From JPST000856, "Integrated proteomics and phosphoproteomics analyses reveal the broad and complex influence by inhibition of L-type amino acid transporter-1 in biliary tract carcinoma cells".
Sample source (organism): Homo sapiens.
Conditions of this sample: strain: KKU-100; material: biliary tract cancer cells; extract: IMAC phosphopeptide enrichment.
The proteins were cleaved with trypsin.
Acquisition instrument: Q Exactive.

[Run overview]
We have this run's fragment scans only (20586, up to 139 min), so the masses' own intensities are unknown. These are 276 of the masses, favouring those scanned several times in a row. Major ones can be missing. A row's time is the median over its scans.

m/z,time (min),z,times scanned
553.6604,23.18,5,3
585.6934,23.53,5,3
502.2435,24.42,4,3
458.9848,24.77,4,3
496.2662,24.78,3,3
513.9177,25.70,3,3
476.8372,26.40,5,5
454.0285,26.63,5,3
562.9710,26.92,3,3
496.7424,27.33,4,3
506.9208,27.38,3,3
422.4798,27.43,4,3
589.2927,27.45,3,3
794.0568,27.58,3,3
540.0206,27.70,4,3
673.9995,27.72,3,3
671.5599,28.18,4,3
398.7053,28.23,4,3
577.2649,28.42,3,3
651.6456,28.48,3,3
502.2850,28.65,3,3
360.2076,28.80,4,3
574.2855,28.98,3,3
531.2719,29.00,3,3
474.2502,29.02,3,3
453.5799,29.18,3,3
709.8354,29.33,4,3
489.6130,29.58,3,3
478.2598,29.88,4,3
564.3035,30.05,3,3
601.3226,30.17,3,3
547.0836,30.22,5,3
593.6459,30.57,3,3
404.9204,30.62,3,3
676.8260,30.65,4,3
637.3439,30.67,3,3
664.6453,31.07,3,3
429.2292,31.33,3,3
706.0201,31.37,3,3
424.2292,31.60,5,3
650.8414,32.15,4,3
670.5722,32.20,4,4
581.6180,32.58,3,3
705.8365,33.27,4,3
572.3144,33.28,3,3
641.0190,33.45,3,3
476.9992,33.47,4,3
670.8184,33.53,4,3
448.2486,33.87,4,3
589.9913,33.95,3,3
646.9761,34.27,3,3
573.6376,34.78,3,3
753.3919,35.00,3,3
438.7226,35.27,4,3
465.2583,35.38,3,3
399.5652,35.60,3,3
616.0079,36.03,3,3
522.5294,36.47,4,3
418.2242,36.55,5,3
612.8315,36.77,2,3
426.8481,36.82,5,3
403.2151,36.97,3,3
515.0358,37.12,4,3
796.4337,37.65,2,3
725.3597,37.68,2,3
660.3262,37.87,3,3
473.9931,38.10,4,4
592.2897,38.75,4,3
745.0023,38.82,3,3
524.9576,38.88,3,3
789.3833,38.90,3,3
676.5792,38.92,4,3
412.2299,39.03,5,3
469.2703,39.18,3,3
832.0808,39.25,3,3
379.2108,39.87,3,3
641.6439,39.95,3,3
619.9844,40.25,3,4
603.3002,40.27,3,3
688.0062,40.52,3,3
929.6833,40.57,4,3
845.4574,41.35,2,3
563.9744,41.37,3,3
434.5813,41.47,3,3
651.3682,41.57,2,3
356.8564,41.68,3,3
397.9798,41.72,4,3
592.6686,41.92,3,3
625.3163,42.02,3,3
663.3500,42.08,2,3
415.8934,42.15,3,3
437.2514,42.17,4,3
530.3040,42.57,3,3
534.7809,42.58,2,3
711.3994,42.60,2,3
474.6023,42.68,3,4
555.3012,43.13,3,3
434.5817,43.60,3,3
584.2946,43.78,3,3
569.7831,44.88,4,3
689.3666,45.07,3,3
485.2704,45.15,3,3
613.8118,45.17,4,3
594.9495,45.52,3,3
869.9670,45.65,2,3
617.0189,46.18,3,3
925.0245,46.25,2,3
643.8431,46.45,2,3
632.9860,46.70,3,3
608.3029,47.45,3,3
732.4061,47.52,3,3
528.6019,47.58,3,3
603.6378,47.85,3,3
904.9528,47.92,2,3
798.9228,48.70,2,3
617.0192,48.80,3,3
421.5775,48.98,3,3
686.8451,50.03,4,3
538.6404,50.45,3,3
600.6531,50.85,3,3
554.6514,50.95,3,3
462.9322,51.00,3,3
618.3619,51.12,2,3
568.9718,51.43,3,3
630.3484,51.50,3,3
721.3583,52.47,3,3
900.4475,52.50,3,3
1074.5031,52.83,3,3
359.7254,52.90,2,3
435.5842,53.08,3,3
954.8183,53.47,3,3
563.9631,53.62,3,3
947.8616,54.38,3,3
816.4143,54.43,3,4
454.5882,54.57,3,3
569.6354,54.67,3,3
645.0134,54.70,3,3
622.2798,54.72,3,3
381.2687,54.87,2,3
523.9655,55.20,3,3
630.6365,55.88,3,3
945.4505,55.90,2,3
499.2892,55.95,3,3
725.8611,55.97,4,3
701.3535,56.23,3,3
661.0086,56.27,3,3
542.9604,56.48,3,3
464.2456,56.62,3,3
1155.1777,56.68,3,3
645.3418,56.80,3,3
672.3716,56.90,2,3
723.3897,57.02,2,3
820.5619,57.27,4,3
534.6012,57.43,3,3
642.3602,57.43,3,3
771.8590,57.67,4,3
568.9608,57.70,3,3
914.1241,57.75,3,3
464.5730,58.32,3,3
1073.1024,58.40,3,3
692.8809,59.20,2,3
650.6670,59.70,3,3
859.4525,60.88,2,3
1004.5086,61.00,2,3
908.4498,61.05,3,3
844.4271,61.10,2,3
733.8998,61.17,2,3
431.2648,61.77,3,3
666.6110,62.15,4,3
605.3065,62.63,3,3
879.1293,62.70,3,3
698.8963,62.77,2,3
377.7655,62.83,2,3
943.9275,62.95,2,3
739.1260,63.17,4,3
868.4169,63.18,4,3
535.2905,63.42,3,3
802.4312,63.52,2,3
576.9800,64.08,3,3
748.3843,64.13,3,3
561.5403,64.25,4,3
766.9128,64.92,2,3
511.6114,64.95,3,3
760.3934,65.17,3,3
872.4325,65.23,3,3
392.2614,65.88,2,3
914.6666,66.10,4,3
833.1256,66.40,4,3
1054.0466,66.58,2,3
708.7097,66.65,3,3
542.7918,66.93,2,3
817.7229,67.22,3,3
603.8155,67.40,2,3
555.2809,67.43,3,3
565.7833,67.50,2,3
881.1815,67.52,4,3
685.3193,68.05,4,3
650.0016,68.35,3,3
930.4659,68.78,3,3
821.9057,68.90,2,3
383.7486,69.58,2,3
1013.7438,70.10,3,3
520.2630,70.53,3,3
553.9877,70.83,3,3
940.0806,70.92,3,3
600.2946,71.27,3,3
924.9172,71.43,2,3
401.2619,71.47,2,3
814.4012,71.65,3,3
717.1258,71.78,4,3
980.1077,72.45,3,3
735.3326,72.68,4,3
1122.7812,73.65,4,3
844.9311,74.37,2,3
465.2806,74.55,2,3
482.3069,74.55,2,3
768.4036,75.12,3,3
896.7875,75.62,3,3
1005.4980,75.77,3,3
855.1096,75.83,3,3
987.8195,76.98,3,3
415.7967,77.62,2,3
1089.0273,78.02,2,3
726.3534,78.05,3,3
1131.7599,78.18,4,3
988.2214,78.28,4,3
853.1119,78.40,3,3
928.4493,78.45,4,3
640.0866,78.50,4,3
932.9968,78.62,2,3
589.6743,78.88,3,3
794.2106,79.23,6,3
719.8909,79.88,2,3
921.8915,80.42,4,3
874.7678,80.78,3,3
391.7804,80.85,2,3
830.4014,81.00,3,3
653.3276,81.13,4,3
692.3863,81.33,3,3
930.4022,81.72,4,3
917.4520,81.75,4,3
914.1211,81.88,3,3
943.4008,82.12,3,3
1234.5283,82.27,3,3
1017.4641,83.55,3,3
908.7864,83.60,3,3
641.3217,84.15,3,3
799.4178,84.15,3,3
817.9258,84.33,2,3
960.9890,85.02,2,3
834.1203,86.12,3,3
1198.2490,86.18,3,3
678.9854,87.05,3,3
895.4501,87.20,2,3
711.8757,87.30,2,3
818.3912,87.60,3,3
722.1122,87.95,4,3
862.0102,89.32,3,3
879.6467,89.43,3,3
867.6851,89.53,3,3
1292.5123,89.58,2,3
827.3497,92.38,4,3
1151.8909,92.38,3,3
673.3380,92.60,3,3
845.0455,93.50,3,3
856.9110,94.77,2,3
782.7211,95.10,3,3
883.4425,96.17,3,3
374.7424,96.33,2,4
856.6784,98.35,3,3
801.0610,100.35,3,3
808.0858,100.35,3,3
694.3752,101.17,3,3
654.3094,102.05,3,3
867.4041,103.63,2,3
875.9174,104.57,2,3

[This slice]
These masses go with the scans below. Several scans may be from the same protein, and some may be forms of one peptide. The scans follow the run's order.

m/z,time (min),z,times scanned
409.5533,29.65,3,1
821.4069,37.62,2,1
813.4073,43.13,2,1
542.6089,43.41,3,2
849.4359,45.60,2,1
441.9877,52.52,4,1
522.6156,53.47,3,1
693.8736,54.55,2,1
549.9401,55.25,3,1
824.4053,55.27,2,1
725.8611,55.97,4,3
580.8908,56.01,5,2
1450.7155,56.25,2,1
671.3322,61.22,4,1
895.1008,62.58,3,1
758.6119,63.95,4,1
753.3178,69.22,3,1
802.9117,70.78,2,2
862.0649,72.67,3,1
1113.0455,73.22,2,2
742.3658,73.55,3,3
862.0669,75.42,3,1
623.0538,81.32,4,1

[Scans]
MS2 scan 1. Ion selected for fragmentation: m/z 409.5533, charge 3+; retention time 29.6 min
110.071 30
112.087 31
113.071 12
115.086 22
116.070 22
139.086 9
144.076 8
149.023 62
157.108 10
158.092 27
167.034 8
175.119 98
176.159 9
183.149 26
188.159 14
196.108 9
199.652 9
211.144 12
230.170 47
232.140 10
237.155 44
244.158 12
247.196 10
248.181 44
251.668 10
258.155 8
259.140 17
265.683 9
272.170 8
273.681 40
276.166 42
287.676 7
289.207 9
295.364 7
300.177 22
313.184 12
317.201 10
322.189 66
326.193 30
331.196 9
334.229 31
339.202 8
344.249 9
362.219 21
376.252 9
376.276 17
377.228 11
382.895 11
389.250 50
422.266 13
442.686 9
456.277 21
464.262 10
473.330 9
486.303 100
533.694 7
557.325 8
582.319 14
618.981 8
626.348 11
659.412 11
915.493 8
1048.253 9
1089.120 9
Proposed sequence: [TMT6plex]-SRTS[Phospho]PITR
Estimated probability: 0.98
Other possibilities: none
From: Serine/arginine repetitive matrix protein 2 (SRRM2, Q9UQ35)
Explained peaks: 112.087: imm(R-NH3) | 157.108: y1-H2O | 158.092: y1-NH3 | 175.119: y1 | 230.170: tag ion | 237.155: b2^2 | 258.155: y2-H2O | 259.140: y2-NH3 | 276.166: y2 | 287.676: b3^2 | 289.207: a1 | 317.201: b1 | 322.189: b4-H3PO4^2 | 389.250: y3 | 456.277: b2-NH3 | 486.303: y4 | 557.325: b3-NH3

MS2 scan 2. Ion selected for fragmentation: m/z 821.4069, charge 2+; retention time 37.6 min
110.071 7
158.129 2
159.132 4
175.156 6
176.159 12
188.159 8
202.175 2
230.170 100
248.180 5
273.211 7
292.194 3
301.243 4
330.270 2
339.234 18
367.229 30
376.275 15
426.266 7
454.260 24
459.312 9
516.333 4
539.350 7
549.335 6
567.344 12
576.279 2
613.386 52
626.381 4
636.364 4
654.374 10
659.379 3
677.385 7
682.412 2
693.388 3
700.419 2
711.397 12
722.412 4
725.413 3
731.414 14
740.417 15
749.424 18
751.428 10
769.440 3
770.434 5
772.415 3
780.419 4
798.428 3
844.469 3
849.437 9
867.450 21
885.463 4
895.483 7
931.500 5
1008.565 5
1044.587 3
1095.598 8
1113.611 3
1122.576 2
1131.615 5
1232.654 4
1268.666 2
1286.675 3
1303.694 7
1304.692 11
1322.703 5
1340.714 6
Proposed sequence: [TMT6plex]-HSLSGSS[Phospho]PGM[Oxidation]K[TMT6plex]
Estimated probability: 0.98
Other possibilities: none
From: Serine/arginine repetitive matrix protein 2 (SRRM2, Q9UQ35)
Explained peaks: 110.071: imm(H) | 230.170: tag ion | 339.234: a1 | 367.229: b1 | 376.275: y1 | 426.266: a2 | 454.260: b2 | 459.312: y2-CH4SO | 516.333: y3-CH4SO | 539.350: a3 | 549.335: b3-H2O | 567.344: b3 | 613.386: y4-CH4SO | 626.381: a4 | 636.364: b4-H2O | 654.374: b4 | 677.385: y4 | 693.388: b5-H2O | 711.397: b5 | 770.434: a6 | 772.415: prec-H3PO4^2 | 780.419: b6-H2O | 798.428: b6 | 867.450: b7-H3PO4

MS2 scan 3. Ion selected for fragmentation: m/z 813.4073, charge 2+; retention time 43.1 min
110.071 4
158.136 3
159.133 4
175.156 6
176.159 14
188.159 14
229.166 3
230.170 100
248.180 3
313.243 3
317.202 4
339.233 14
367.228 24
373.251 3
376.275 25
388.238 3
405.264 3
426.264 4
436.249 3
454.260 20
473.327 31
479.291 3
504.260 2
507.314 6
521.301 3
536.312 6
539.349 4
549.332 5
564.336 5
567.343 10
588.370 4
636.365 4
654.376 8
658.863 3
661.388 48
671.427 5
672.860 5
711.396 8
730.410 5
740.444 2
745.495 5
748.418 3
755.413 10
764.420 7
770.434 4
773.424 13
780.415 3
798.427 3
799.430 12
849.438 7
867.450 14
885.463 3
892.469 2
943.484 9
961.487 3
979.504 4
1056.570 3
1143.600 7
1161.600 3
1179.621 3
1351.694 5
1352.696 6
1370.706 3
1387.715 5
Relative to scan 2, the neutral mass is about 16.00 Da lighter. The peaks in common include that scan's b1, b2, b3, b4, b5, b6 and y1. Shifted by that mass: that scan's y4 to 661.388.
Proposed sequence: [TMT6plex]-HSLSGSS[Phospho]PGMK[TMT6plex]
Estimated probability: 0.95
Other possibilities: none
From: Serine/arginine repetitive matrix protein 2 (SRRM2, Q9UQ35)
Explained peaks: 110.071: imm(H) | 230.170: tag ion | 339.233: a1 | 367.228: b1 | 376.275: y1 | 426.264: a2 | 436.249: b2-H2O | 454.260: b2 | 507.314: y2 | 539.349: a3 | 549.332: b3-H2O | 564.336: y3 | 567.343: b3 | 636.365: b4-H2O | 654.376: b4 | 661.388: y4 | 711.396: b5 | 730.410: y5-H3PO4 | 764.420: prec-H3PO4^2 | 770.434: a6 | 780.415: b6-H2O | 798.427: b6 | 867.450: b7-H3PO4 | 961.487: y8-H3PO4 | 1161.600: y10-H3PO4

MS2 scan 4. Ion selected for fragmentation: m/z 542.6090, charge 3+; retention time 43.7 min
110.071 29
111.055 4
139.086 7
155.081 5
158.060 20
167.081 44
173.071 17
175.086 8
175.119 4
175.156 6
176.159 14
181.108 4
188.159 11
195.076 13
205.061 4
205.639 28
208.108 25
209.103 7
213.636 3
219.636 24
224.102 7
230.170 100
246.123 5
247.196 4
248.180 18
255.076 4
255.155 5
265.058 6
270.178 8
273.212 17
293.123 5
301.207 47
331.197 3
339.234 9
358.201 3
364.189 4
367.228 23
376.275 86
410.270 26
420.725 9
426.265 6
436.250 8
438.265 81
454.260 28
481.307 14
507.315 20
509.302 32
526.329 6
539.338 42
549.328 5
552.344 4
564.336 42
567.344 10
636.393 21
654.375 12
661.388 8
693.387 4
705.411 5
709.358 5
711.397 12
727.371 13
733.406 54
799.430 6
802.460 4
Same neutral mass as scan 3, in a different charge state. Shared peaks include scan 3's b2, b3, b4, b5, y1, y2, y3 and y4.
Proposed sequence: [TMT6plex]-HSLSGSS[Phospho]PGMK[TMT6plex]
Estimated probability: 0.65
Other possibilities: [TMT6plex]-HSLSGS[Phospho]SPGMK[TMT6plex] (0.35)
From: Serine/arginine repetitive matrix protein 2 (SRRM2, Q9UQ35)
Explained peaks for the first candidate: 110.071: imm(H) | 230.170: tag ion | 331.197: y4^2 | 339.234: a1 | 367.228: b1 | 376.275: y1 | 426.265: a2 | 436.250: b2-H2O | 454.260: b2 | 507.315: y2 | 549.328: b3-H2O | 564.336: y3 | 567.344: b3 | 654.375: b4 | 661.388: y4 | 693.387: b5-H2O | 711.397: b5

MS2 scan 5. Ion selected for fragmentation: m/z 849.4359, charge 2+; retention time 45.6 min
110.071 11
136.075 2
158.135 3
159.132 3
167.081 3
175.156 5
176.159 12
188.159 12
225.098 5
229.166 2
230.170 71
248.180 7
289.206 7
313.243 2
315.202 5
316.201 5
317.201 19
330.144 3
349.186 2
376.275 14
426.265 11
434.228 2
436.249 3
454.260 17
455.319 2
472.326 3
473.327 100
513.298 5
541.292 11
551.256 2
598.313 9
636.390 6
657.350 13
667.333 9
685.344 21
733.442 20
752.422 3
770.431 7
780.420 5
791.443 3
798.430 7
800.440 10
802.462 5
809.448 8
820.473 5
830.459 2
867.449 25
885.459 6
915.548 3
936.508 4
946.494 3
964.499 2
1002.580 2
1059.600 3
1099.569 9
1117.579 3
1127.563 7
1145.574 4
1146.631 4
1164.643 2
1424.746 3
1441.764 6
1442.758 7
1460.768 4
Proposed sequence: [TMT6plex]-SHSGSIS[Phospho]PYPK[TMT6plex]
Estimated probability: 0.99
Other possibilities: none
From: Serine/arginine repetitive matrix protein 2 (SRRM2, Q9UQ35)
Explained peaks: 110.071: imm(H) | 136.075: imm(Y) | 225.098: int HS | 230.170: tag ion | 289.206: a1 | 317.201: b1 | 376.275: y1 | 426.265: a2 | 434.228: b7-H3PO4^2 | 436.249: b2-H2O | 454.260: b2 | 455.319: y2-H2O | 473.327: y2 | 513.298: a3 | 541.292: b3 | 598.313: b4 | 636.390: y3 | 657.350: a5 | 667.333: b5-H2O | 685.344: b5 | 733.442: y4 | 770.431: a6 | 780.420: b6-H2O | 798.430: b6 | 800.440: prec-H3PO4^2 | 802.462: y5-H3PO4 | 867.449: b7-H3PO4 | 915.548: y6-H3PO4 | 964.499: b8-H3PO4 | 1002.580: y7-H3PO4 | 1059.600: y8-H3PO4 | 1127.563: b9-H3PO4 | 1146.631: y9-H3PO4

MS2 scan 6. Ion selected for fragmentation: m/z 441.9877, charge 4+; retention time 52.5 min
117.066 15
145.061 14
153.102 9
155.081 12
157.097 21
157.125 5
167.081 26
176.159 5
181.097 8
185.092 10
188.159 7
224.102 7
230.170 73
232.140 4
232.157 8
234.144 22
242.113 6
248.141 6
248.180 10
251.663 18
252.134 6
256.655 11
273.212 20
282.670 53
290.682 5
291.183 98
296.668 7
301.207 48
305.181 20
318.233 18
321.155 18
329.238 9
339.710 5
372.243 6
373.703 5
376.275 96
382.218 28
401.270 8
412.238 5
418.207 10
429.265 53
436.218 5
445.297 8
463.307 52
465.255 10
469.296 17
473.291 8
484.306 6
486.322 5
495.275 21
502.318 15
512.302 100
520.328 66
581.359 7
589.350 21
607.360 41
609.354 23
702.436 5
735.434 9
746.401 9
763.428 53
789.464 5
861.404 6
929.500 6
Proposed sequence: [TMT6plex]-AQT[Phospho]PPGPSLSGSK[TMT6plex]
Estimated probability: 0.99
Other possibilities: none
From: Serine/arginine repetitive matrix protein 2 (SRRM2, Q9UQ35)
Explained peaks: 117.066: int SG-CO | 145.061: int SG | 155.081: int PG | 157.097: int PS-CO | 167.081: int PS-H2O | 185.092: int PS | 224.102: int GPS-H2O | 230.170: tag ion | 232.157: y2^2 | 242.113: int GPS | 251.663: y3-H2O^2 | 252.134: int PPG | 273.212: a1 | 301.207: b1 | 376.275: y1 | 401.270: a2 | 412.238: b2-NH3 | 429.265: b2 | 436.218: int PPGPS | 445.297: y2-H2O | 463.307: y2 | 502.318: y3-H2O | 512.302: b3-H3PO4 | 520.328: y3 | 589.350: y4-H2O | 607.360: y4 | 609.354: b4-H3PO4 | 702.436: y5-H2O | 763.428: b6-H3PO4 | 789.464: y6-H2O | 861.404: b6

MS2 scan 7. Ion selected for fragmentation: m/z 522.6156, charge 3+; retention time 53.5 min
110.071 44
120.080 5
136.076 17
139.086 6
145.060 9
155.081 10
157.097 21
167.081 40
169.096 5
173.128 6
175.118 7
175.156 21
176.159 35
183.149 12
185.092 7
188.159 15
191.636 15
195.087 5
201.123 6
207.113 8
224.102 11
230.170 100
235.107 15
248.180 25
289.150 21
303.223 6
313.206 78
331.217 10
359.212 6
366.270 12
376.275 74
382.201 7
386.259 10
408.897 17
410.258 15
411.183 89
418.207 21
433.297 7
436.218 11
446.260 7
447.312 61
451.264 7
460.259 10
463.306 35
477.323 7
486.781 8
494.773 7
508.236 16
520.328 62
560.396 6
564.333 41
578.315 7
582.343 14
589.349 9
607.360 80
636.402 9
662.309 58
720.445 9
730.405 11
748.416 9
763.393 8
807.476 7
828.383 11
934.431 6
Against scan 6, the neutral mass is about 199.10 Da lighter. The peaks in common include scan 6's y1, y2, y3 and y4. Moved by the same mass: scan 6's b6 to 662.309 (b4 here).
Proposed sequence: [TMT6plex]-T[Phospho]PPGPSLSGSK[TMT6plex]
Estimated probability: 0.99
Other possibilities: none
From: Serine/arginine repetitive matrix protein 2 (SRRM2, Q9UQ35)
Explained peaks: 230.170: tag ion | 376.275: y1 | 410.258: b2-H3PO4 | 411.183: b1 | 436.218: int PPGPS | 463.306: y2 | 508.236: b2 | 520.328: y3 | 564.333: b4-H3PO4 | 589.349: y4-H2O | 607.360: y4 | 662.309: b4 | 720.445: y5 | 748.416: b6-H3PO4 | 807.476: y6 | 828.383: b6-H2O

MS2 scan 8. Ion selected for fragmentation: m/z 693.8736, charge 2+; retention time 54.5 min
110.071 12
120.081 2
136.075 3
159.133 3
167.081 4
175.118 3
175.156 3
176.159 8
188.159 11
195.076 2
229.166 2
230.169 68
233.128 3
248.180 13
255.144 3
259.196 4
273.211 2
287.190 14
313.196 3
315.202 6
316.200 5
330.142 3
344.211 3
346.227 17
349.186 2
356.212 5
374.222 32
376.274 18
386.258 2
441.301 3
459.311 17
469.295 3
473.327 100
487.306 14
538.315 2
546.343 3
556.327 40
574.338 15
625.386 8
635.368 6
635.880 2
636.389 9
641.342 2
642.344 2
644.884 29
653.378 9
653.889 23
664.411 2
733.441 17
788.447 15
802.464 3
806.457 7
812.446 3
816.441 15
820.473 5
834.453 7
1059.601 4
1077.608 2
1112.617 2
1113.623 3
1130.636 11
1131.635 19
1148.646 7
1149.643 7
Compared with scan 5, this peptide measures about 311.12 Da lighter. Shared peaks include scan 5's y1, y2, y3 and y4. Moved by the same mass: that scan's b4 to 287.190 (b1 here), b5 to 374.222 (b2 here), b6 to 487.306 (b3 here).
Proposed sequence: [TMT6plex]-GSIS[Phospho]PYPK[TMT6plex]
Estimated probability: 0.99
Other possibilities: none
From: Serine/arginine repetitive matrix protein 2 (SRRM2, Q9UQ35)
Explained peaks: 136.075: imm(Y) | 230.169: tag ion | 259.196: a1 | 287.190: b1 | 346.227: a2 | 356.212: b2-H2O | 374.222: b2 | 376.274: y1 | 459.311: a3 | 469.295: b3-H2O | 473.327: y2 | 487.306: b3 | 556.327: b4-H3PO4 | 636.389: y3 | 644.884: prec-H3PO4^2 | 653.378: b5-H3PO4 | 733.441: y4 | 802.464: y5-H3PO4 | 816.441: b6-H3PO4

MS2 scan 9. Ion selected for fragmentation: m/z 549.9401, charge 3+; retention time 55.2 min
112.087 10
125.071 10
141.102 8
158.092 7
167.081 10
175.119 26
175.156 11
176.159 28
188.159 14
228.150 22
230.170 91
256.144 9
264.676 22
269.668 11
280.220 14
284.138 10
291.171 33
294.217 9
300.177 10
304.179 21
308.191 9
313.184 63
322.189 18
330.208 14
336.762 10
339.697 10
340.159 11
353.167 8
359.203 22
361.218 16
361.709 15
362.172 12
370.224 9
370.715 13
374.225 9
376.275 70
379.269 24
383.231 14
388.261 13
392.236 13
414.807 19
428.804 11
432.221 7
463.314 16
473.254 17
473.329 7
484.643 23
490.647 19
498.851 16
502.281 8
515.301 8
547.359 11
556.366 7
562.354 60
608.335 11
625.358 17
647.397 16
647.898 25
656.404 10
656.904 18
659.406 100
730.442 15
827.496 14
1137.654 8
Proposed sequence: [TMT6plex]-S[Phospho]RTS[Phospho]PAPWK[TMT6plex]
Estimated probability: 0.85
Other possibilities: [TMT6plex]-S[Phospho]RT[Phospho]SPAPWK[TMT6plex] (0.10)
From: Serine/arginine repetitive matrix protein 2 (SRRM2, Q9UQ35)
Explained peaks for the first candidate: 112.087: imm(R-NH3) | 228.150: b2-H3PO4^2 | 230.170: tag ion | 330.208: y3^2 | 362.172: b4-H3PO4^2 | 376.275: y1 | 562.354: y2 | 659.406: y3 | 730.442: y4 | 827.496: y5

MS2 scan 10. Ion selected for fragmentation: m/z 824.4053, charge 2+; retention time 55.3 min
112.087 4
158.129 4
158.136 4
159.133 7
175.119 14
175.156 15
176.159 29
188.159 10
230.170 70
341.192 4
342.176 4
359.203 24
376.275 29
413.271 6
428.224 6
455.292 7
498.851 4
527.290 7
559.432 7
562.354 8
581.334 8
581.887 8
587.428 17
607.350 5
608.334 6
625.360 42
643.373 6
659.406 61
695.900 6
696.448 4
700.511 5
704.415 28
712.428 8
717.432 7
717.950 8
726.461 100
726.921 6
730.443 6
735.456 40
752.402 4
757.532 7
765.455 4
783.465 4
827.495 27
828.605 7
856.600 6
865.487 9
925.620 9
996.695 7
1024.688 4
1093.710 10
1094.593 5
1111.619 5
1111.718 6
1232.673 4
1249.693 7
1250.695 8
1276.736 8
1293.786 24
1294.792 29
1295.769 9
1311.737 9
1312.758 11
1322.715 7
The same neutral mass as scan 9, in a different charge state and at about the same time. The peaks in common include that scan's y1, y2, y3, y4 and y5.
Proposed sequence: [TMT6plex]-S[Phospho]RTS[Phospho]PAPWK[TMT6plex]
Estimated probability: 0.55
Other possibilities: [TMT6plex]-S[Phospho]RT[Phospho]SPAPWK[TMT6plex] (0.30); [TMT6plex]-SRT[Phospho]S[Phospho]PAPWK[TMT6plex] (0.10)
From: Serine/arginine repetitive matrix protein 2 (SRRM2, Q9UQ35)
Explained peaks for the first candidate: 112.087: imm(R-NH3) | 230.170: tag ion | 376.275: y1 | 455.292: b2-H3PO4 | 562.354: y2 | 659.406: y3 | 712.428: y4-H2O | 730.443: y4 | 827.495: y5

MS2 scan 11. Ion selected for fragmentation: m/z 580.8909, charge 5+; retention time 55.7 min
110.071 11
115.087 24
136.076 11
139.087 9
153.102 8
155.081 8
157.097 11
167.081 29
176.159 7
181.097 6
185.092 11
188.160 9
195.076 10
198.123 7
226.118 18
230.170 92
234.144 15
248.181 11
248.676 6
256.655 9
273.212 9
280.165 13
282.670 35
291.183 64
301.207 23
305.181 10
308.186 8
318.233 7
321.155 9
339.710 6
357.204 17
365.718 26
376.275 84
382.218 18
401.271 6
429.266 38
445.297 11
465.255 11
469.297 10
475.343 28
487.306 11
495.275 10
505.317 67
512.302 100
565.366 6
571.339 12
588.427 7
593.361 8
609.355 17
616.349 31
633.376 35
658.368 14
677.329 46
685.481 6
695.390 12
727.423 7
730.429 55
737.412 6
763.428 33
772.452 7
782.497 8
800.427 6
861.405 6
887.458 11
Proposed sequence: [TMT6plex]-AQT[Phospho]PPGPSLSGSK[TMT6plex]S[Phospho]PC[Carbamidomethyl]PQEK[TMT6plex]
Estimated probability: 0.40
Other possibilities: [TMT6plex]-AQT[Phospho]PPGPSLS[Phospho]GSK[TMT6plex]SPC[Carbamidomethyl]PQEK[TMT6plex] (0.20); [TMT6plex]-AQT[Phospho]PPGPS[Phospho]LSGSK[TMT6plex]SPC[Carbamidomethyl]PQEK[TMT6plex] (0.20); [TMT6plex]-AQT[Phospho]PPGPSLSGS[Phospho]K[TMT6plex]SPC[Carbamidomethyl]PQEK[TMT6plex] (0.10)
From: Serine/arginine repetitive matrix protein 2 (SRRM2, Q9UQ35)
Explained peaks for the first candidate: 155.081: int PG | 157.097: int PS-CO | 167.081: int PS-H2O | 185.092: int PS | 198.123: int PQ-CO | 226.118: int PQ | 230.170: tag ion | 273.212: a1 | 301.207: b1 | 308.186: y3-H2O^2 | 357.204: y4-NH3^2 | 365.718: y4^2 | 376.275: y1 | 401.271: a2 | 429.266: b2 | 445.297: int SK[TMT6plex] | 487.306: y2-H2O | 505.317: y2 | 512.302: b3-H3PO4 | 609.355: b4-H3PO4 | 616.349: y3-NH3 | 633.376: y3 | 730.429: y4 | 763.428: b6-H3PO4 | 861.405: b6

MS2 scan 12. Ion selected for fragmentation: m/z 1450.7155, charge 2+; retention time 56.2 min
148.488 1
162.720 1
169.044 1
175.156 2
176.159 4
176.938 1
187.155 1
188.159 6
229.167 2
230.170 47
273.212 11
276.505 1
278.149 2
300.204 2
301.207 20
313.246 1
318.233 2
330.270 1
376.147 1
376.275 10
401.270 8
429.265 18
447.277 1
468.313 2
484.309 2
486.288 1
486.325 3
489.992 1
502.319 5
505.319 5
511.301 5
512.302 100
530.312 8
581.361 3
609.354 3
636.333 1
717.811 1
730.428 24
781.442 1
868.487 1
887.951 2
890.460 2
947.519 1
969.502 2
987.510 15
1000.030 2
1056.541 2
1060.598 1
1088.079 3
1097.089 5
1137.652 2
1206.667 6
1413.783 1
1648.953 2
Proposed sequence: [TMT6plex]-AQT[Phospho]PPGPSLSGSK[TMT6plex]S[Phospho]PC[Carbamidomethyl]PQEK[TMT6plex]
Estimated probability: 0.40
Other possibilities: [TMT6plex]-AQTPPGPS[Phospho]LSGSK[TMT6plex]S[Phospho]PC[Carbamidomethyl]PQEK[TMT6plex] (0.35); [TMT6plex]-AQTPPGPSLS[Phospho]GSK[TMT6plex]S[Phospho]PC[Carbamidomethyl]PQEK[TMT6plex] (0.15); [TMT6plex]-AQTPPGPSLSGS[Phospho]K[TMT6plex]S[Phospho]PC[Carbamidomethyl]PQEK[TMT6plex] (0.10)
From: Serine/arginine repetitive matrix protein 2 (SRRM2, Q9UQ35)
Explained peaks for the first candidate: 230.170: tag ion | 273.212: a1 | 301.207: b1 | 376.275: y1 | 401.270: a2 | 429.265: b2 | 484.309: int GSK[TMT6plex]-H2O | 502.319: int GSK[TMT6plex] | 505.319: y2 | 512.302: b3-H3PO4 | 609.354: b4-H3PO4 | 730.428: y4 | 890.460: y5 | 947.519: b8-H3PO4 | 969.502: y6-H2O | 987.510: y6 | 1000.030: y15-H3PO4^2 | 1056.541: y7-H3PO4 | 1060.598: b9-H3PO4 | 1097.089: y17-H3PO4^2 | 1413.783: y8-H3PO4 | 1648.953: b13-H3PO4

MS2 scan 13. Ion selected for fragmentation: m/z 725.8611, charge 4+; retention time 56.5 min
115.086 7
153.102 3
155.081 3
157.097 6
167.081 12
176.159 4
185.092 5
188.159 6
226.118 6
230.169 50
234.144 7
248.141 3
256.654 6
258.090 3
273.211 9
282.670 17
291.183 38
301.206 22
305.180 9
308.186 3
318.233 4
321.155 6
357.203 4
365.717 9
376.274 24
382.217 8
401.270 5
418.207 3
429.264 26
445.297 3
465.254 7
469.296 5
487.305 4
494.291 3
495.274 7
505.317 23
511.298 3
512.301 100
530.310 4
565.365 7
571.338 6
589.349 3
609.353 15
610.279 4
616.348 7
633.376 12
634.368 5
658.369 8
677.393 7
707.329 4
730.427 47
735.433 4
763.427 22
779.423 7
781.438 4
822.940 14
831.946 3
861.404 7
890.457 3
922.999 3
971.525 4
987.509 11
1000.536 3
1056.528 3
Compared with scan 6, the neutral mass is about 1135.49 Da heavier. Recurring here: that scan's b1, b2, b6 and y1.
Proposed sequence: [TMT6plex]-AQT[Phospho]PPGPSLSGSK[TMT6plex]S[Phospho]PC[Carbamidomethyl]PQEK[TMT6plex]
Estimated probability: 0.80
Other possibilities: [TMT6plex]-AQT[Phospho]PPGPSLSGS[Phospho]K[TMT6plex]SPC[Carbamidomethyl]PQEK[TMT6plex] (0.15)
From: Serine/arginine repetitive matrix protein 2 (SRRM2, Q9UQ35)
Explained peaks for the first candidate: 155.081: int PG | 157.097: int PS-CO | 167.081: int PS-H2O | 185.092: int PS | 226.118: int PQ | 230.169: tag ion | 258.090: int PC[Carbamidomethyl] | 273.211: a1 | 301.206: b1 | 308.186: y3-H2O^2 | 357.203: y4-NH3^2 | 365.717: y4^2 | 376.274: y1 | 401.270: a2 | 429.264: b2 | 445.297: int SK[TMT6plex] | 487.305: y2-H2O | 505.317: y2 | 512.301: b3-H3PO4 | 589.349: int SGSK[TMT6plex] | 609.353: b4-H3PO4 | 610.279: b3 | 616.348: y3-NH3 | 633.376: y3 | 707.329: b4 | 730.427: y4 | 763.427: b6-H3PO4 | 779.423: y10-H3PO4^2 | 822.940: y11-H3PO4^2 | 861.404: b6 | 890.457: y5 | 922.999: y13-H3PO4^2 | 971.525: y14-H3PO4^2 | 987.509: y6 | 1056.528: y7-H3PO4

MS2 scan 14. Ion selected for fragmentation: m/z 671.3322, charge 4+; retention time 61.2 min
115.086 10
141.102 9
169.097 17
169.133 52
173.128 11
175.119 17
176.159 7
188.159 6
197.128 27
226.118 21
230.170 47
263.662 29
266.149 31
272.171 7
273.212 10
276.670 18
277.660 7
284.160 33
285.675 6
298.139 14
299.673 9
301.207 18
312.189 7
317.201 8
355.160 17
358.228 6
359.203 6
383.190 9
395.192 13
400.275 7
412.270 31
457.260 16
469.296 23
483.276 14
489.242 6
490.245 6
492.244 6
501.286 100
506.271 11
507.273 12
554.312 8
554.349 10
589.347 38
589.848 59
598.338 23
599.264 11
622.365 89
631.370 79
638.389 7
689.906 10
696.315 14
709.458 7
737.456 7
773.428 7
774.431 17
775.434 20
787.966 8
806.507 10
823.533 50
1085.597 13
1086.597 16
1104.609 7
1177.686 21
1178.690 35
Proposed sequence: [TMT6plex]-AGM[Oxidation]S[Phospho]SNQSISSPVLDAVPRTPSR
Estimated probability: 0.25
Other possibilities: [TMT6plex]-AGM[Oxidation]SS[Phospho]NQSISSPVLDAVPRTPSR (0.15); [TMT6plex]-AGM[Oxidation]SSNQSISSPVLDAVPRT[Phospho]PSR (0.10)
From: Serine/arginine repetitive matrix protein 2 (SRRM2, Q9UQ35), if the peptide is right
Explained peaks for the first candidate: 175.119: y1 | 230.170: tag ion | 273.212: a1 | 299.673: y5-H2O^2 | 301.207: b1 | 358.228: b2 | 359.203: y3 | 598.338: y5-H2O

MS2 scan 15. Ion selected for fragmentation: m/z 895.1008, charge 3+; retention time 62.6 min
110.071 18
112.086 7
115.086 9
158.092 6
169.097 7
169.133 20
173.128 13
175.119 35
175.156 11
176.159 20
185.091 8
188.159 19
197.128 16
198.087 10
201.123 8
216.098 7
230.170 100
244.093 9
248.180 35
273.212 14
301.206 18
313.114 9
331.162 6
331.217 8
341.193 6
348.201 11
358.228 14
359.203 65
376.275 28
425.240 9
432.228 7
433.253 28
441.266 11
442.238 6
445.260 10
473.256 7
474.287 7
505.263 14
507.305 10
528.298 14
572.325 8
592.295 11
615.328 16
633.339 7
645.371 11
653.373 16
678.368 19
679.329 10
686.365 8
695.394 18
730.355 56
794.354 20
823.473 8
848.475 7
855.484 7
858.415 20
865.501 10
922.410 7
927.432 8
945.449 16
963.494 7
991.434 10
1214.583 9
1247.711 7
Proposed sequence: [TMT6plex]-AGM[Oxidation]SSNQSISSPVLDAVPRT[Phospho]PSR with an M+1 precursor
Estimated probability: 0.75
Other possibilities: none
From: Serine/arginine repetitive matrix protein 2 (SRRM2, Q9UQ35), if the peptide is right
Explained peaks: 112.086: imm(R-NH3) | 158.092: y1-NH3 | 175.119: y1 | 230.170: tag ion | 273.212: a1 | 301.206: b1 | 341.193: y3-H2O | 348.201: y6-H3PO4^2 | 358.228: b2 | 359.203: y3 | 425.240: int PVLD | 433.253: y8-H3PO4^2 | 441.266: b3-CH4SO | 442.238: y4-H3PO4 | 505.263: b3 | 528.298: b4-CH4SO | 592.295: b4 | 615.328: b5-CH4SO | 645.371: y12-H3PO4^2 | 679.329: b5 | 695.394: y6-H3PO4 | 865.501: y8-H3PO4 | 991.434: b8-NH3

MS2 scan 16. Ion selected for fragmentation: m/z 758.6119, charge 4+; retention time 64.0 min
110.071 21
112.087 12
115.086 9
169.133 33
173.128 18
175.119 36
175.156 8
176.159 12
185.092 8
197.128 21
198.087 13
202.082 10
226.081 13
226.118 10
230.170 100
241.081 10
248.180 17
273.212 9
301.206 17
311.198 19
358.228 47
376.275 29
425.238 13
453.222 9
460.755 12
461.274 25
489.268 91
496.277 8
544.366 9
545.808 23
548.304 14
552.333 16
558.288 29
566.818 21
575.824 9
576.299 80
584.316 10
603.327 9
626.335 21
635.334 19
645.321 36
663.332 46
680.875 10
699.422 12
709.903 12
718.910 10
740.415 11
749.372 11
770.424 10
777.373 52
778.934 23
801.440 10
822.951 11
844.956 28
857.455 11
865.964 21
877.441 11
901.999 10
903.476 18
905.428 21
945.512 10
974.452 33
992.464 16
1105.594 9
Proposed sequence: [TMT6plex]-AGMSSNQSISS[Phospho]PVLDAVPRTPS[Phospho]RER
Estimated probability: 0.55
Other possibilities: [TMT6plex]-AGMSSNQSIS[Phospho]SPVLDAVPRTPS[Phospho]RER (0.25); [TMT6plex]-AGMSSNQSISS[Phospho]PVLDAVPRT[Phospho]PSRER (0.05); [TMT6plex]-AGMSSNQSISSPVLDAVPRT[Phospho]PS[Phospho]RER (0.05)
From: Serine/arginine repetitive matrix protein 2 (SRRM2, Q9UQ35)
Explained peaks for the first candidate: 112.087: imm(R-NH3) | 169.133: int PV-CO | 175.119: y1 | 197.128: int PV | 202.082: int SN | 230.170: tag ion | 273.212: a1 | 301.206: b1 | 358.228: b2 | 425.238: int PVLD | 461.274: a3 | 489.268: b3 | 496.277: int PVLDA | 548.304: a4 | 558.288: y14^3 | 575.824: y10-H3PO4^2 | 576.299: b4 | 626.335: y5-H3PO4 | 635.334: a5 | 645.321: b5-H2O | 663.332: b5 | 777.373: b6 | 877.441: a7 | 905.428: b7 | 974.452: b8-H2O | 992.464: b8

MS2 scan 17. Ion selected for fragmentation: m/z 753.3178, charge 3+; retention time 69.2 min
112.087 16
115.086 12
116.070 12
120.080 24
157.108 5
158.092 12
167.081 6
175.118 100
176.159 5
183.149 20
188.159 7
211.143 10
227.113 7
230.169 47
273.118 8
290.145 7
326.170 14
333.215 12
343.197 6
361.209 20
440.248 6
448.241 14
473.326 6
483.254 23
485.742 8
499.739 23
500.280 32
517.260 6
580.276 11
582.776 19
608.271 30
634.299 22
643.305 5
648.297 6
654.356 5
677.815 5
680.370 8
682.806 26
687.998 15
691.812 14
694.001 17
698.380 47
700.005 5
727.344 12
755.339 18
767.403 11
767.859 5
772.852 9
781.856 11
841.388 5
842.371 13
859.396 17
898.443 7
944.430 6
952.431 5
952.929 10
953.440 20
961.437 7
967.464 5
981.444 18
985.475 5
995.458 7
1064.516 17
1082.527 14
Proposed sequence: [TMT6plex]-MSC[Carbamidomethyl]FSRPS[Phospho]MS[Phospho]PTPLDR
Estimated probability: 0.85
Other possibilities: [TMT6plex]-MSC[Carbamidomethyl]FSRPS[Phospho]MSPT[Phospho]PLDR (0.05)
From: Serine/arginine repetitive matrix protein 2 (SRRM2, Q9UQ35)
Explained peaks for the first candidate: 112.087: imm(R-NH3) | 120.080: imm(F) | 157.108: y1-H2O | 158.092: y1-NH3 | 175.118: y1 | 183.149: int PL-CO | 211.143: int PL | 230.169: tag ion | 273.118: y2-NH3 | 290.145: y2 | 326.170: int PLD | 333.215: a1 | 361.209: b1 | 448.241: b2 | 483.254: y4-NH3 | 499.739: b6^2 | 500.280: y4 | 580.276: a3 | 582.776: b8-H3PO4^2 | 608.271: b3 | 648.297: b9-H3PO4^2 | 680.370: y6-H2O | 698.380: y6 | 727.344: a4 | 755.339: b4 | 767.403: y7-H3PO4 | 842.371: b5 | 898.443: y8-H3PO4 | 981.444: b6-NH3

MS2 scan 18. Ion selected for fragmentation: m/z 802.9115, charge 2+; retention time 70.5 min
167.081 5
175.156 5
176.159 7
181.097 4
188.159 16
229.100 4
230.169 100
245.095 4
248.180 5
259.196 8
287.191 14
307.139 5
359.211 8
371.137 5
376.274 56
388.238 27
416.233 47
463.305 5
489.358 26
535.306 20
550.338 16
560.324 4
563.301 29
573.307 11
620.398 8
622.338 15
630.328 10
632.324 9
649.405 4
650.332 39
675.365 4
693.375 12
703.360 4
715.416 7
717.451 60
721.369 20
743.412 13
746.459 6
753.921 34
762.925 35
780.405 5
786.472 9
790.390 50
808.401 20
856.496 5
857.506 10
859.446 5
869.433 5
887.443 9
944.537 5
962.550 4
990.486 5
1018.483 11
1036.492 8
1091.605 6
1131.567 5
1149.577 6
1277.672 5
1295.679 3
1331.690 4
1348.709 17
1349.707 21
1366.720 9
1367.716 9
Proposed sequence: [TMT6plex]-GEFSAS[Phospho]PMLK[TMT6plex]
Estimated probability: 0.99
Other possibilities: none
From: Serine/arginine repetitive matrix protein 2 (SRRM2, Q9UQ35)
Explained peaks: 229.100: int PM | 230.169: tag ion | 259.196: a1 | 287.191: b1 | 376.274: y1 | 388.238: a2 | 416.233: b2 | 489.358: y2 | 535.306: a3 | 563.301: b3 | 620.398: y3 | 622.338: a4 | 632.324: b4-H2O | 650.332: b4 | 693.375: a5 | 703.360: b5-H2O | 717.451: y4 | 721.369: b5 | 753.921: prec-H3PO4^2 | 786.472: y5-H3PO4 | 790.390: b6-H3PO4 | 857.506: y6-H3PO4 | 887.443: b7-H3PO4 | 944.537: y7-H3PO4 | 1018.483: b8-H3PO4 | 1091.605: y8-H3PO4 | 1131.567: b9-H3PO4

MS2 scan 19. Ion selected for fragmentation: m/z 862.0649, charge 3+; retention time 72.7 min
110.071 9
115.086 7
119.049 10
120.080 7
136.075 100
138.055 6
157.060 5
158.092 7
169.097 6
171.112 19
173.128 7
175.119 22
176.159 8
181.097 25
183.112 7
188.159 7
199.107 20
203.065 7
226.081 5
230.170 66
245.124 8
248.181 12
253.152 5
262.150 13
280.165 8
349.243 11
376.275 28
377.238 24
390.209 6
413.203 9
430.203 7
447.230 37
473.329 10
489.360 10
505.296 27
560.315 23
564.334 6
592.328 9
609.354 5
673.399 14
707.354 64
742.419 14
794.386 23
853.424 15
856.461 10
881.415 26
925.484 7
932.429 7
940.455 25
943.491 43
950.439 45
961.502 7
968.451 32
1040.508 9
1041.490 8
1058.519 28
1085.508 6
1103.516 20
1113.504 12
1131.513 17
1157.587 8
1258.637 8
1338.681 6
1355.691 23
Proposed sequence: [TMT6plex]-FQSDSSSYPTVDSNS[Phospho]LLGQSR
Estimated probability: 0.98
Other possibilities: none
From: Serine/arginine repetitive matrix protein 2 (SRRM2, Q9UQ35)
Explained peaks: 120.080: imm(F) | 136.075: imm(Y) | 158.092: y1-NH3 | 171.112: int LG | 175.119: y1 | 181.097: int PT-H2O | 199.107: int PT | 203.065: int SD | 230.170: tag ion | 245.124: y2-NH3 | 262.150: y2 | 349.243: a1 | 377.238: b1 | 390.209: y3 | 413.203: int PTVD | 430.203: y4-NH3 | 447.230: y4 | 505.296: b2 | 560.315: y5 | 564.334: a3 | 592.328: b3 | 673.399: y6 | 707.354: b4 | 742.419: y7-H3PO4 | 794.386: b5 | 853.424: a6 | 856.461: y8-H3PO4 | 881.415: b6 | 940.455: a7 | 943.491: y9-H3PO4 | 950.439: b7-H2O | 968.451: b7 | 1058.519: y10-H3PO4 | 1103.516: a8 | 1113.504: b8-H2O | 1131.513: b8 | 1157.587: y11-H3PO4 | 1258.637: y12-H3PO4 | 1355.691: y13-H3PO4

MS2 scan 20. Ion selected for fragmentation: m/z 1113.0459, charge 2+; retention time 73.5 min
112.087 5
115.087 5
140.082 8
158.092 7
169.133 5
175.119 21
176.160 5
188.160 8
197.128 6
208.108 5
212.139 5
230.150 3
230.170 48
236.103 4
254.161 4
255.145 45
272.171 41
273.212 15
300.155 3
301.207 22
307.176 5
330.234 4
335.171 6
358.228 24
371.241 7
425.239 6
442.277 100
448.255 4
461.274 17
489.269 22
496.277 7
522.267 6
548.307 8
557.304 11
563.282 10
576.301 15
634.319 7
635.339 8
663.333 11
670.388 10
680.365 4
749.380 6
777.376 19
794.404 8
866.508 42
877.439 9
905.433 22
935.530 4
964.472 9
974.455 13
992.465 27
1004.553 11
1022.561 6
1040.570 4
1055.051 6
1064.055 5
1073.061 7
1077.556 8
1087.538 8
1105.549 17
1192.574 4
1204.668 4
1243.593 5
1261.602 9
Proposed sequence: [TMT6plex]-AGMSSNQSISS[Phospho]PVLDAVPR
Estimated probability: 0.98
Other possibilities: none
From: Serine/arginine repetitive matrix protein 2 (SRRM2, Q9UQ35)
Explained peaks: 112.087: imm(R-NH3) | 158.092: y1-NH3 | 169.133: int PV-CO | 175.119: y1 | 197.128: int PV | 230.170: tag ion | 254.161: y2-H2O | 255.145: y2-NH3 | 272.171: y2 | 273.212: a1 | 300.155: int LDA | 301.207: b1 | 330.234: a2 | 358.228: b2 | 371.241: y3 | 425.239: int PVLD | 442.277: y4 | 461.274: a3 | 489.269: b3 | 496.277: int PVLDA | 548.307: a4 | 557.304: y5 | 576.301: b4 | 635.339: a5 | 663.333: b5 | 670.388: y6 | 749.380: a6 | 777.376: b6 | 866.508: y8 | 877.439: a7 | 905.433: b7 | 935.530: y9-H3PO4 | 964.472: a8 | 974.455: b8-H2O | 992.465: b8 | 1022.561: y10-H3PO4 | 1064.055: prec-H3PO4^2 | 1077.556: a9 | 1087.538: b9-H2O | 1105.549: b9 | 1192.574: b10 | 1261.602: b11-H3PO4

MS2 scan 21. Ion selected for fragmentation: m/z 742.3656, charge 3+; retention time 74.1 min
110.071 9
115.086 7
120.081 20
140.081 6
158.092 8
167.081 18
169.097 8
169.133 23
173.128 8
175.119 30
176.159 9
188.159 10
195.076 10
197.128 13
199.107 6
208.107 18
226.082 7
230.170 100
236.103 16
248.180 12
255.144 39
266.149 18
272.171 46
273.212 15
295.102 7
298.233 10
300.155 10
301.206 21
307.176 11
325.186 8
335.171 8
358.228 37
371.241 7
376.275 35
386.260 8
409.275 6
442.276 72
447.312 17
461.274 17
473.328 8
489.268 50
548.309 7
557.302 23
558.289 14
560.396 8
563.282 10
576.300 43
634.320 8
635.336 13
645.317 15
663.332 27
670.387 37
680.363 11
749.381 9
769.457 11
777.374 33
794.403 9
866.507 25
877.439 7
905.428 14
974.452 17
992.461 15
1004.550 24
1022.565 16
Same neutral mass as scan 20, at another charge. The peaks in common include scan 20's b8, y1, y2, y3, y4, y5, y6 and y8.
Proposed sequence: [TMT6plex]-AGMSSNQSISS[Phospho]PVLDAVPR
Estimated probability: 0.80
Other possibilities: [TMT6plex]-AGMSSNQSIS[Phospho]SPVLDAVPR (0.15)
From: Serine/arginine repetitive matrix protein 2 (SRRM2, Q9UQ35)
Explained peaks for the first candidate: 158.092: y1-NH3 | 169.133: int PV-CO | 175.119: y1 | 197.128: int PV | 230.170: tag ion | 255.144: y2-NH3 | 272.171: y2 | 273.212: a1 | 300.155: int LDA | 301.206: b1 | 358.228: b2 | 371.241: y3 | 442.276: y4 | 461.274: a3 | 489.268: b3 | 548.309: a4 | 557.302: y5 | 558.289: b4-H2O | 576.300: b4 | 635.336: a5 | 645.317: b5-H2O | 663.332: b5 | 670.387: y6 | 749.381: a6 | 769.457: y7 | 777.374: b6 | 866.507: y8 | 877.439: a7 | 905.428: b7 | 974.452: b8-H2O | 992.461: b8 | 1022.565: y10-H3PO4

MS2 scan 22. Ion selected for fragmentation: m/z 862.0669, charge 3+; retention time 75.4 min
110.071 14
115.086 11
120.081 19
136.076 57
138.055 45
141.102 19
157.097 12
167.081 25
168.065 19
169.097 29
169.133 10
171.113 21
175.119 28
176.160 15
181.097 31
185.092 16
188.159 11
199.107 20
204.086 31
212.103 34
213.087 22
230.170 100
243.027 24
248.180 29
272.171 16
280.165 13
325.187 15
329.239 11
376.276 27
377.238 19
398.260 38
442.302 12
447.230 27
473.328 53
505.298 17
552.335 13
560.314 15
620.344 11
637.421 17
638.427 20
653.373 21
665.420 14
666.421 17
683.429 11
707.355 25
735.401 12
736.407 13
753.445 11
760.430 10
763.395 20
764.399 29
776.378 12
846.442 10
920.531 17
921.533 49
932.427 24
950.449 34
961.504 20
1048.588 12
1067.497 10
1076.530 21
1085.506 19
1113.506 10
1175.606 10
Proposed sequence: [TMT6plex]-FQSDS[Phospho]SSYPTVDSNSLLGQSR
Estimated probability: 0.45
Other possibilities: [TMT6plex]-FQSDSSS[Phospho]YPTVDSNSLLGQSR (0.20); [TMT6plex]-FQSDSS[Phospho]SYPTVDSNSLLGQSR (0.20)
From: Serine/arginine repetitive matrix protein 2 (SRRM2, Q9UQ35)
Explained peaks for the first candidate: 120.081: imm(F) | 136.076: imm(Y) | 175.119: y1 | 230.170: tag ion | 377.238: b1 | 447.230: y4 | 505.298: b2 | 560.314: y5 | 707.355: b4 | 760.430: y7 | 776.378: b5-H3PO4 | 950.449: b7-H3PO4 | 961.504: y9 | 1076.530: y10 | 1113.506: b8-H3PO4 | 1175.606: y11

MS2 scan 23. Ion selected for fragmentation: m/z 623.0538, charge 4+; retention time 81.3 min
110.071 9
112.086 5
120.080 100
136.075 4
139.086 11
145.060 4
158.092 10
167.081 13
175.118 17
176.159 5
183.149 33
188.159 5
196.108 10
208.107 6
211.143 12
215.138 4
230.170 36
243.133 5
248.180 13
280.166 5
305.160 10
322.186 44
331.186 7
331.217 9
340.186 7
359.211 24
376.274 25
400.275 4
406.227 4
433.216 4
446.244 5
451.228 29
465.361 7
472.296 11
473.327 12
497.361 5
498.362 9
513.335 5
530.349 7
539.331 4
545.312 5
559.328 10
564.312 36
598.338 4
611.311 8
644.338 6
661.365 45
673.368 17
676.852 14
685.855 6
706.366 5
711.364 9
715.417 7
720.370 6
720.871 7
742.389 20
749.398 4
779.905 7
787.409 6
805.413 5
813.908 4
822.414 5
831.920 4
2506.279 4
Proposed sequence: [TMT6plex]-ELSNS[Phospho]PLREN[Deamidated]SFGSPLEFR
Estimated probability: 0.90
Other possibilities: none
From: Serine/arginine repetitive matrix protein 2 (SRRM2, Q9UQ35)
Explained peaks: 112.086: imm(R-NH3) | 120.080: imm(F) | 145.060: int GS | 158.092: y1-NH3 | 175.118: y1 | 183.149: int PL-CO | 211.143: int PL | 215.138: int LE-CO | 230.170: tag ion | 243.133: int LE | 305.160: y2-NH3 | 322.186: y2 | 331.186: y5^2 | 331.217: a1 | 340.186: int PLE | 359.211: b1 | 433.216: y3-H2O | 451.228: y3 | 472.296: b2 | 559.328: b3 | 564.312: y4 | 611.311: int PLREN[Deamidated] | 644.338: y5-NH3 | 661.365: y5 | 673.368: b4 | 676.852: b10-H3PO4^2 | 720.370: b11-H3PO4^2 | 720.871: b11-H3PO4^2 M+1 | 742.389: b5-H3PO4 | 787.409: y7-H2O | 805.413: y7 | 822.414: b13-H3PO4^2

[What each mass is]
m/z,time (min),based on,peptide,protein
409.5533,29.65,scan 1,[TMT6plex]-SRTS[Phospho]PITR,SRRM2
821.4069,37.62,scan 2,[TMT6plex]-HSLSGSS[Phospho]PGM[Oxidation]K[TMT6plex],SRRM2
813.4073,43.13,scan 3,[TMT6plex]-HSLSGSS[Phospho]PGMK[TMT6plex],SRRM2
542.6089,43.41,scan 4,[TMT6plex]-HSLSGSS[Phospho]PGMK[TMT6plex] (site uncertain),SRRM2
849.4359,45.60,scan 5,[TMT6plex]-SHSGSIS[Phospho]PYPK[TMT6plex],SRRM2
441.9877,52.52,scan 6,[TMT6plex]-AQT[Phospho]PPGPSLSGSK[TMT6plex],SRRM2
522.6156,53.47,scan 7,[TMT6plex]-T[Phospho]PPGPSLSGSK[TMT6plex],SRRM2
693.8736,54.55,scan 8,[TMT6plex]-GSIS[Phospho]PYPK[TMT6plex],SRRM2
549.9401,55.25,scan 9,[TMT6plex]-S[Phospho]RTS[Phospho]PAPWK[TMT6plex] (site uncertain),SRRM2
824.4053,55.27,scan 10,[TMT6plex]-S[Phospho]RTS[Phospho]PAPWK[TMT6plex] (site uncertain),SRRM2
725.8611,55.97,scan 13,[TMT6plex]-AQT[Phospho]PPGPSLSGSK[TMT6plex]S[Phospho]PC[Carbamidomethyl]PQEK[TMT6plex] (site uncertain),SRRM2
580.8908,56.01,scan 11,[TMT6plex]-AQT[Phospho]PPGPSLSGSK[TMT6plex]S[Phospho]PC[Carbamidomethyl]PQEK[TMT6plex] (site uncertain),SRRM2
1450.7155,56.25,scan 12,[TMT6plex]-AQT[Phospho]PPGPSLSGSK[TMT6plex]S[Phospho]PC[Carbamidomethyl]PQEK[TMT6plex] (site uncertain),SRRM2
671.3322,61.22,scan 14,[TMT6plex]-AGM[Oxidation]S[Phospho]SNQSISSPVLDAVPRTPSR (only a guess),"SRRM2, if the peptide is right"
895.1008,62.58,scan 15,[TMT6plex]-AGM[Oxidation]SSNQSISSPVLDAVPRT[Phospho]PSR with an M+1 precursor (uncertain),"SRRM2, if the peptide is right"
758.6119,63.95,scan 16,[TMT6plex]-AGMSSNQSISS[Phospho]PVLDAVPRTPS[Phospho]RER (site uncertain),SRRM2
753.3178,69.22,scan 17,[TMT6plex]-MSC[Carbamidomethyl]FSRPS[Phospho]MS[Phospho]PTPLDR (site uncertain),SRRM2
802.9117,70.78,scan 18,[TMT6plex]-GEFSAS[Phospho]PMLK[TMT6plex],SRRM2
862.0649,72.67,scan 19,[TMT6plex]-FQSDSSSYPTVDSNS[Phospho]LLGQSR,SRRM2
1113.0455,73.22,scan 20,[TMT6plex]-AGMSSNQSISS[Phospho]PVLDAVPR,SRRM2
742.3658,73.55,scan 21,[TMT6plex]-AGMSSNQSISS[Phospho]PVLDAVPR (site uncertain),SRRM2
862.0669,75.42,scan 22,[TMT6plex]-FQSDS[Phospho]SSYPTVDSNSLLGQSR (site uncertain),SRRM2
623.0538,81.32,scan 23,[TMT6plex]-ELSNS[Phospho]PLREN[Deamidated]SFGSPLEFR,SRRM2

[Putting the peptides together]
- Scans 1, 2, 3, 4, 5, 6, 7, 8, 9, 10, 11, 12, 13, 16, 17, 18, 19, 20, 21, 22 and 23: 14 peptides of Serine/arginine repetitive matrix protein 2 (SRRM2, Q9UQ35). These scans cover residues 988-998, 1001-1020, 1119-1128, 1138-1158, 1316-1334, 1394-1418, 1457-1467, 1854-1862, 1972-1979 and 2114-2129 of its 2752 residues. Scans 14 and 15 may belong here too.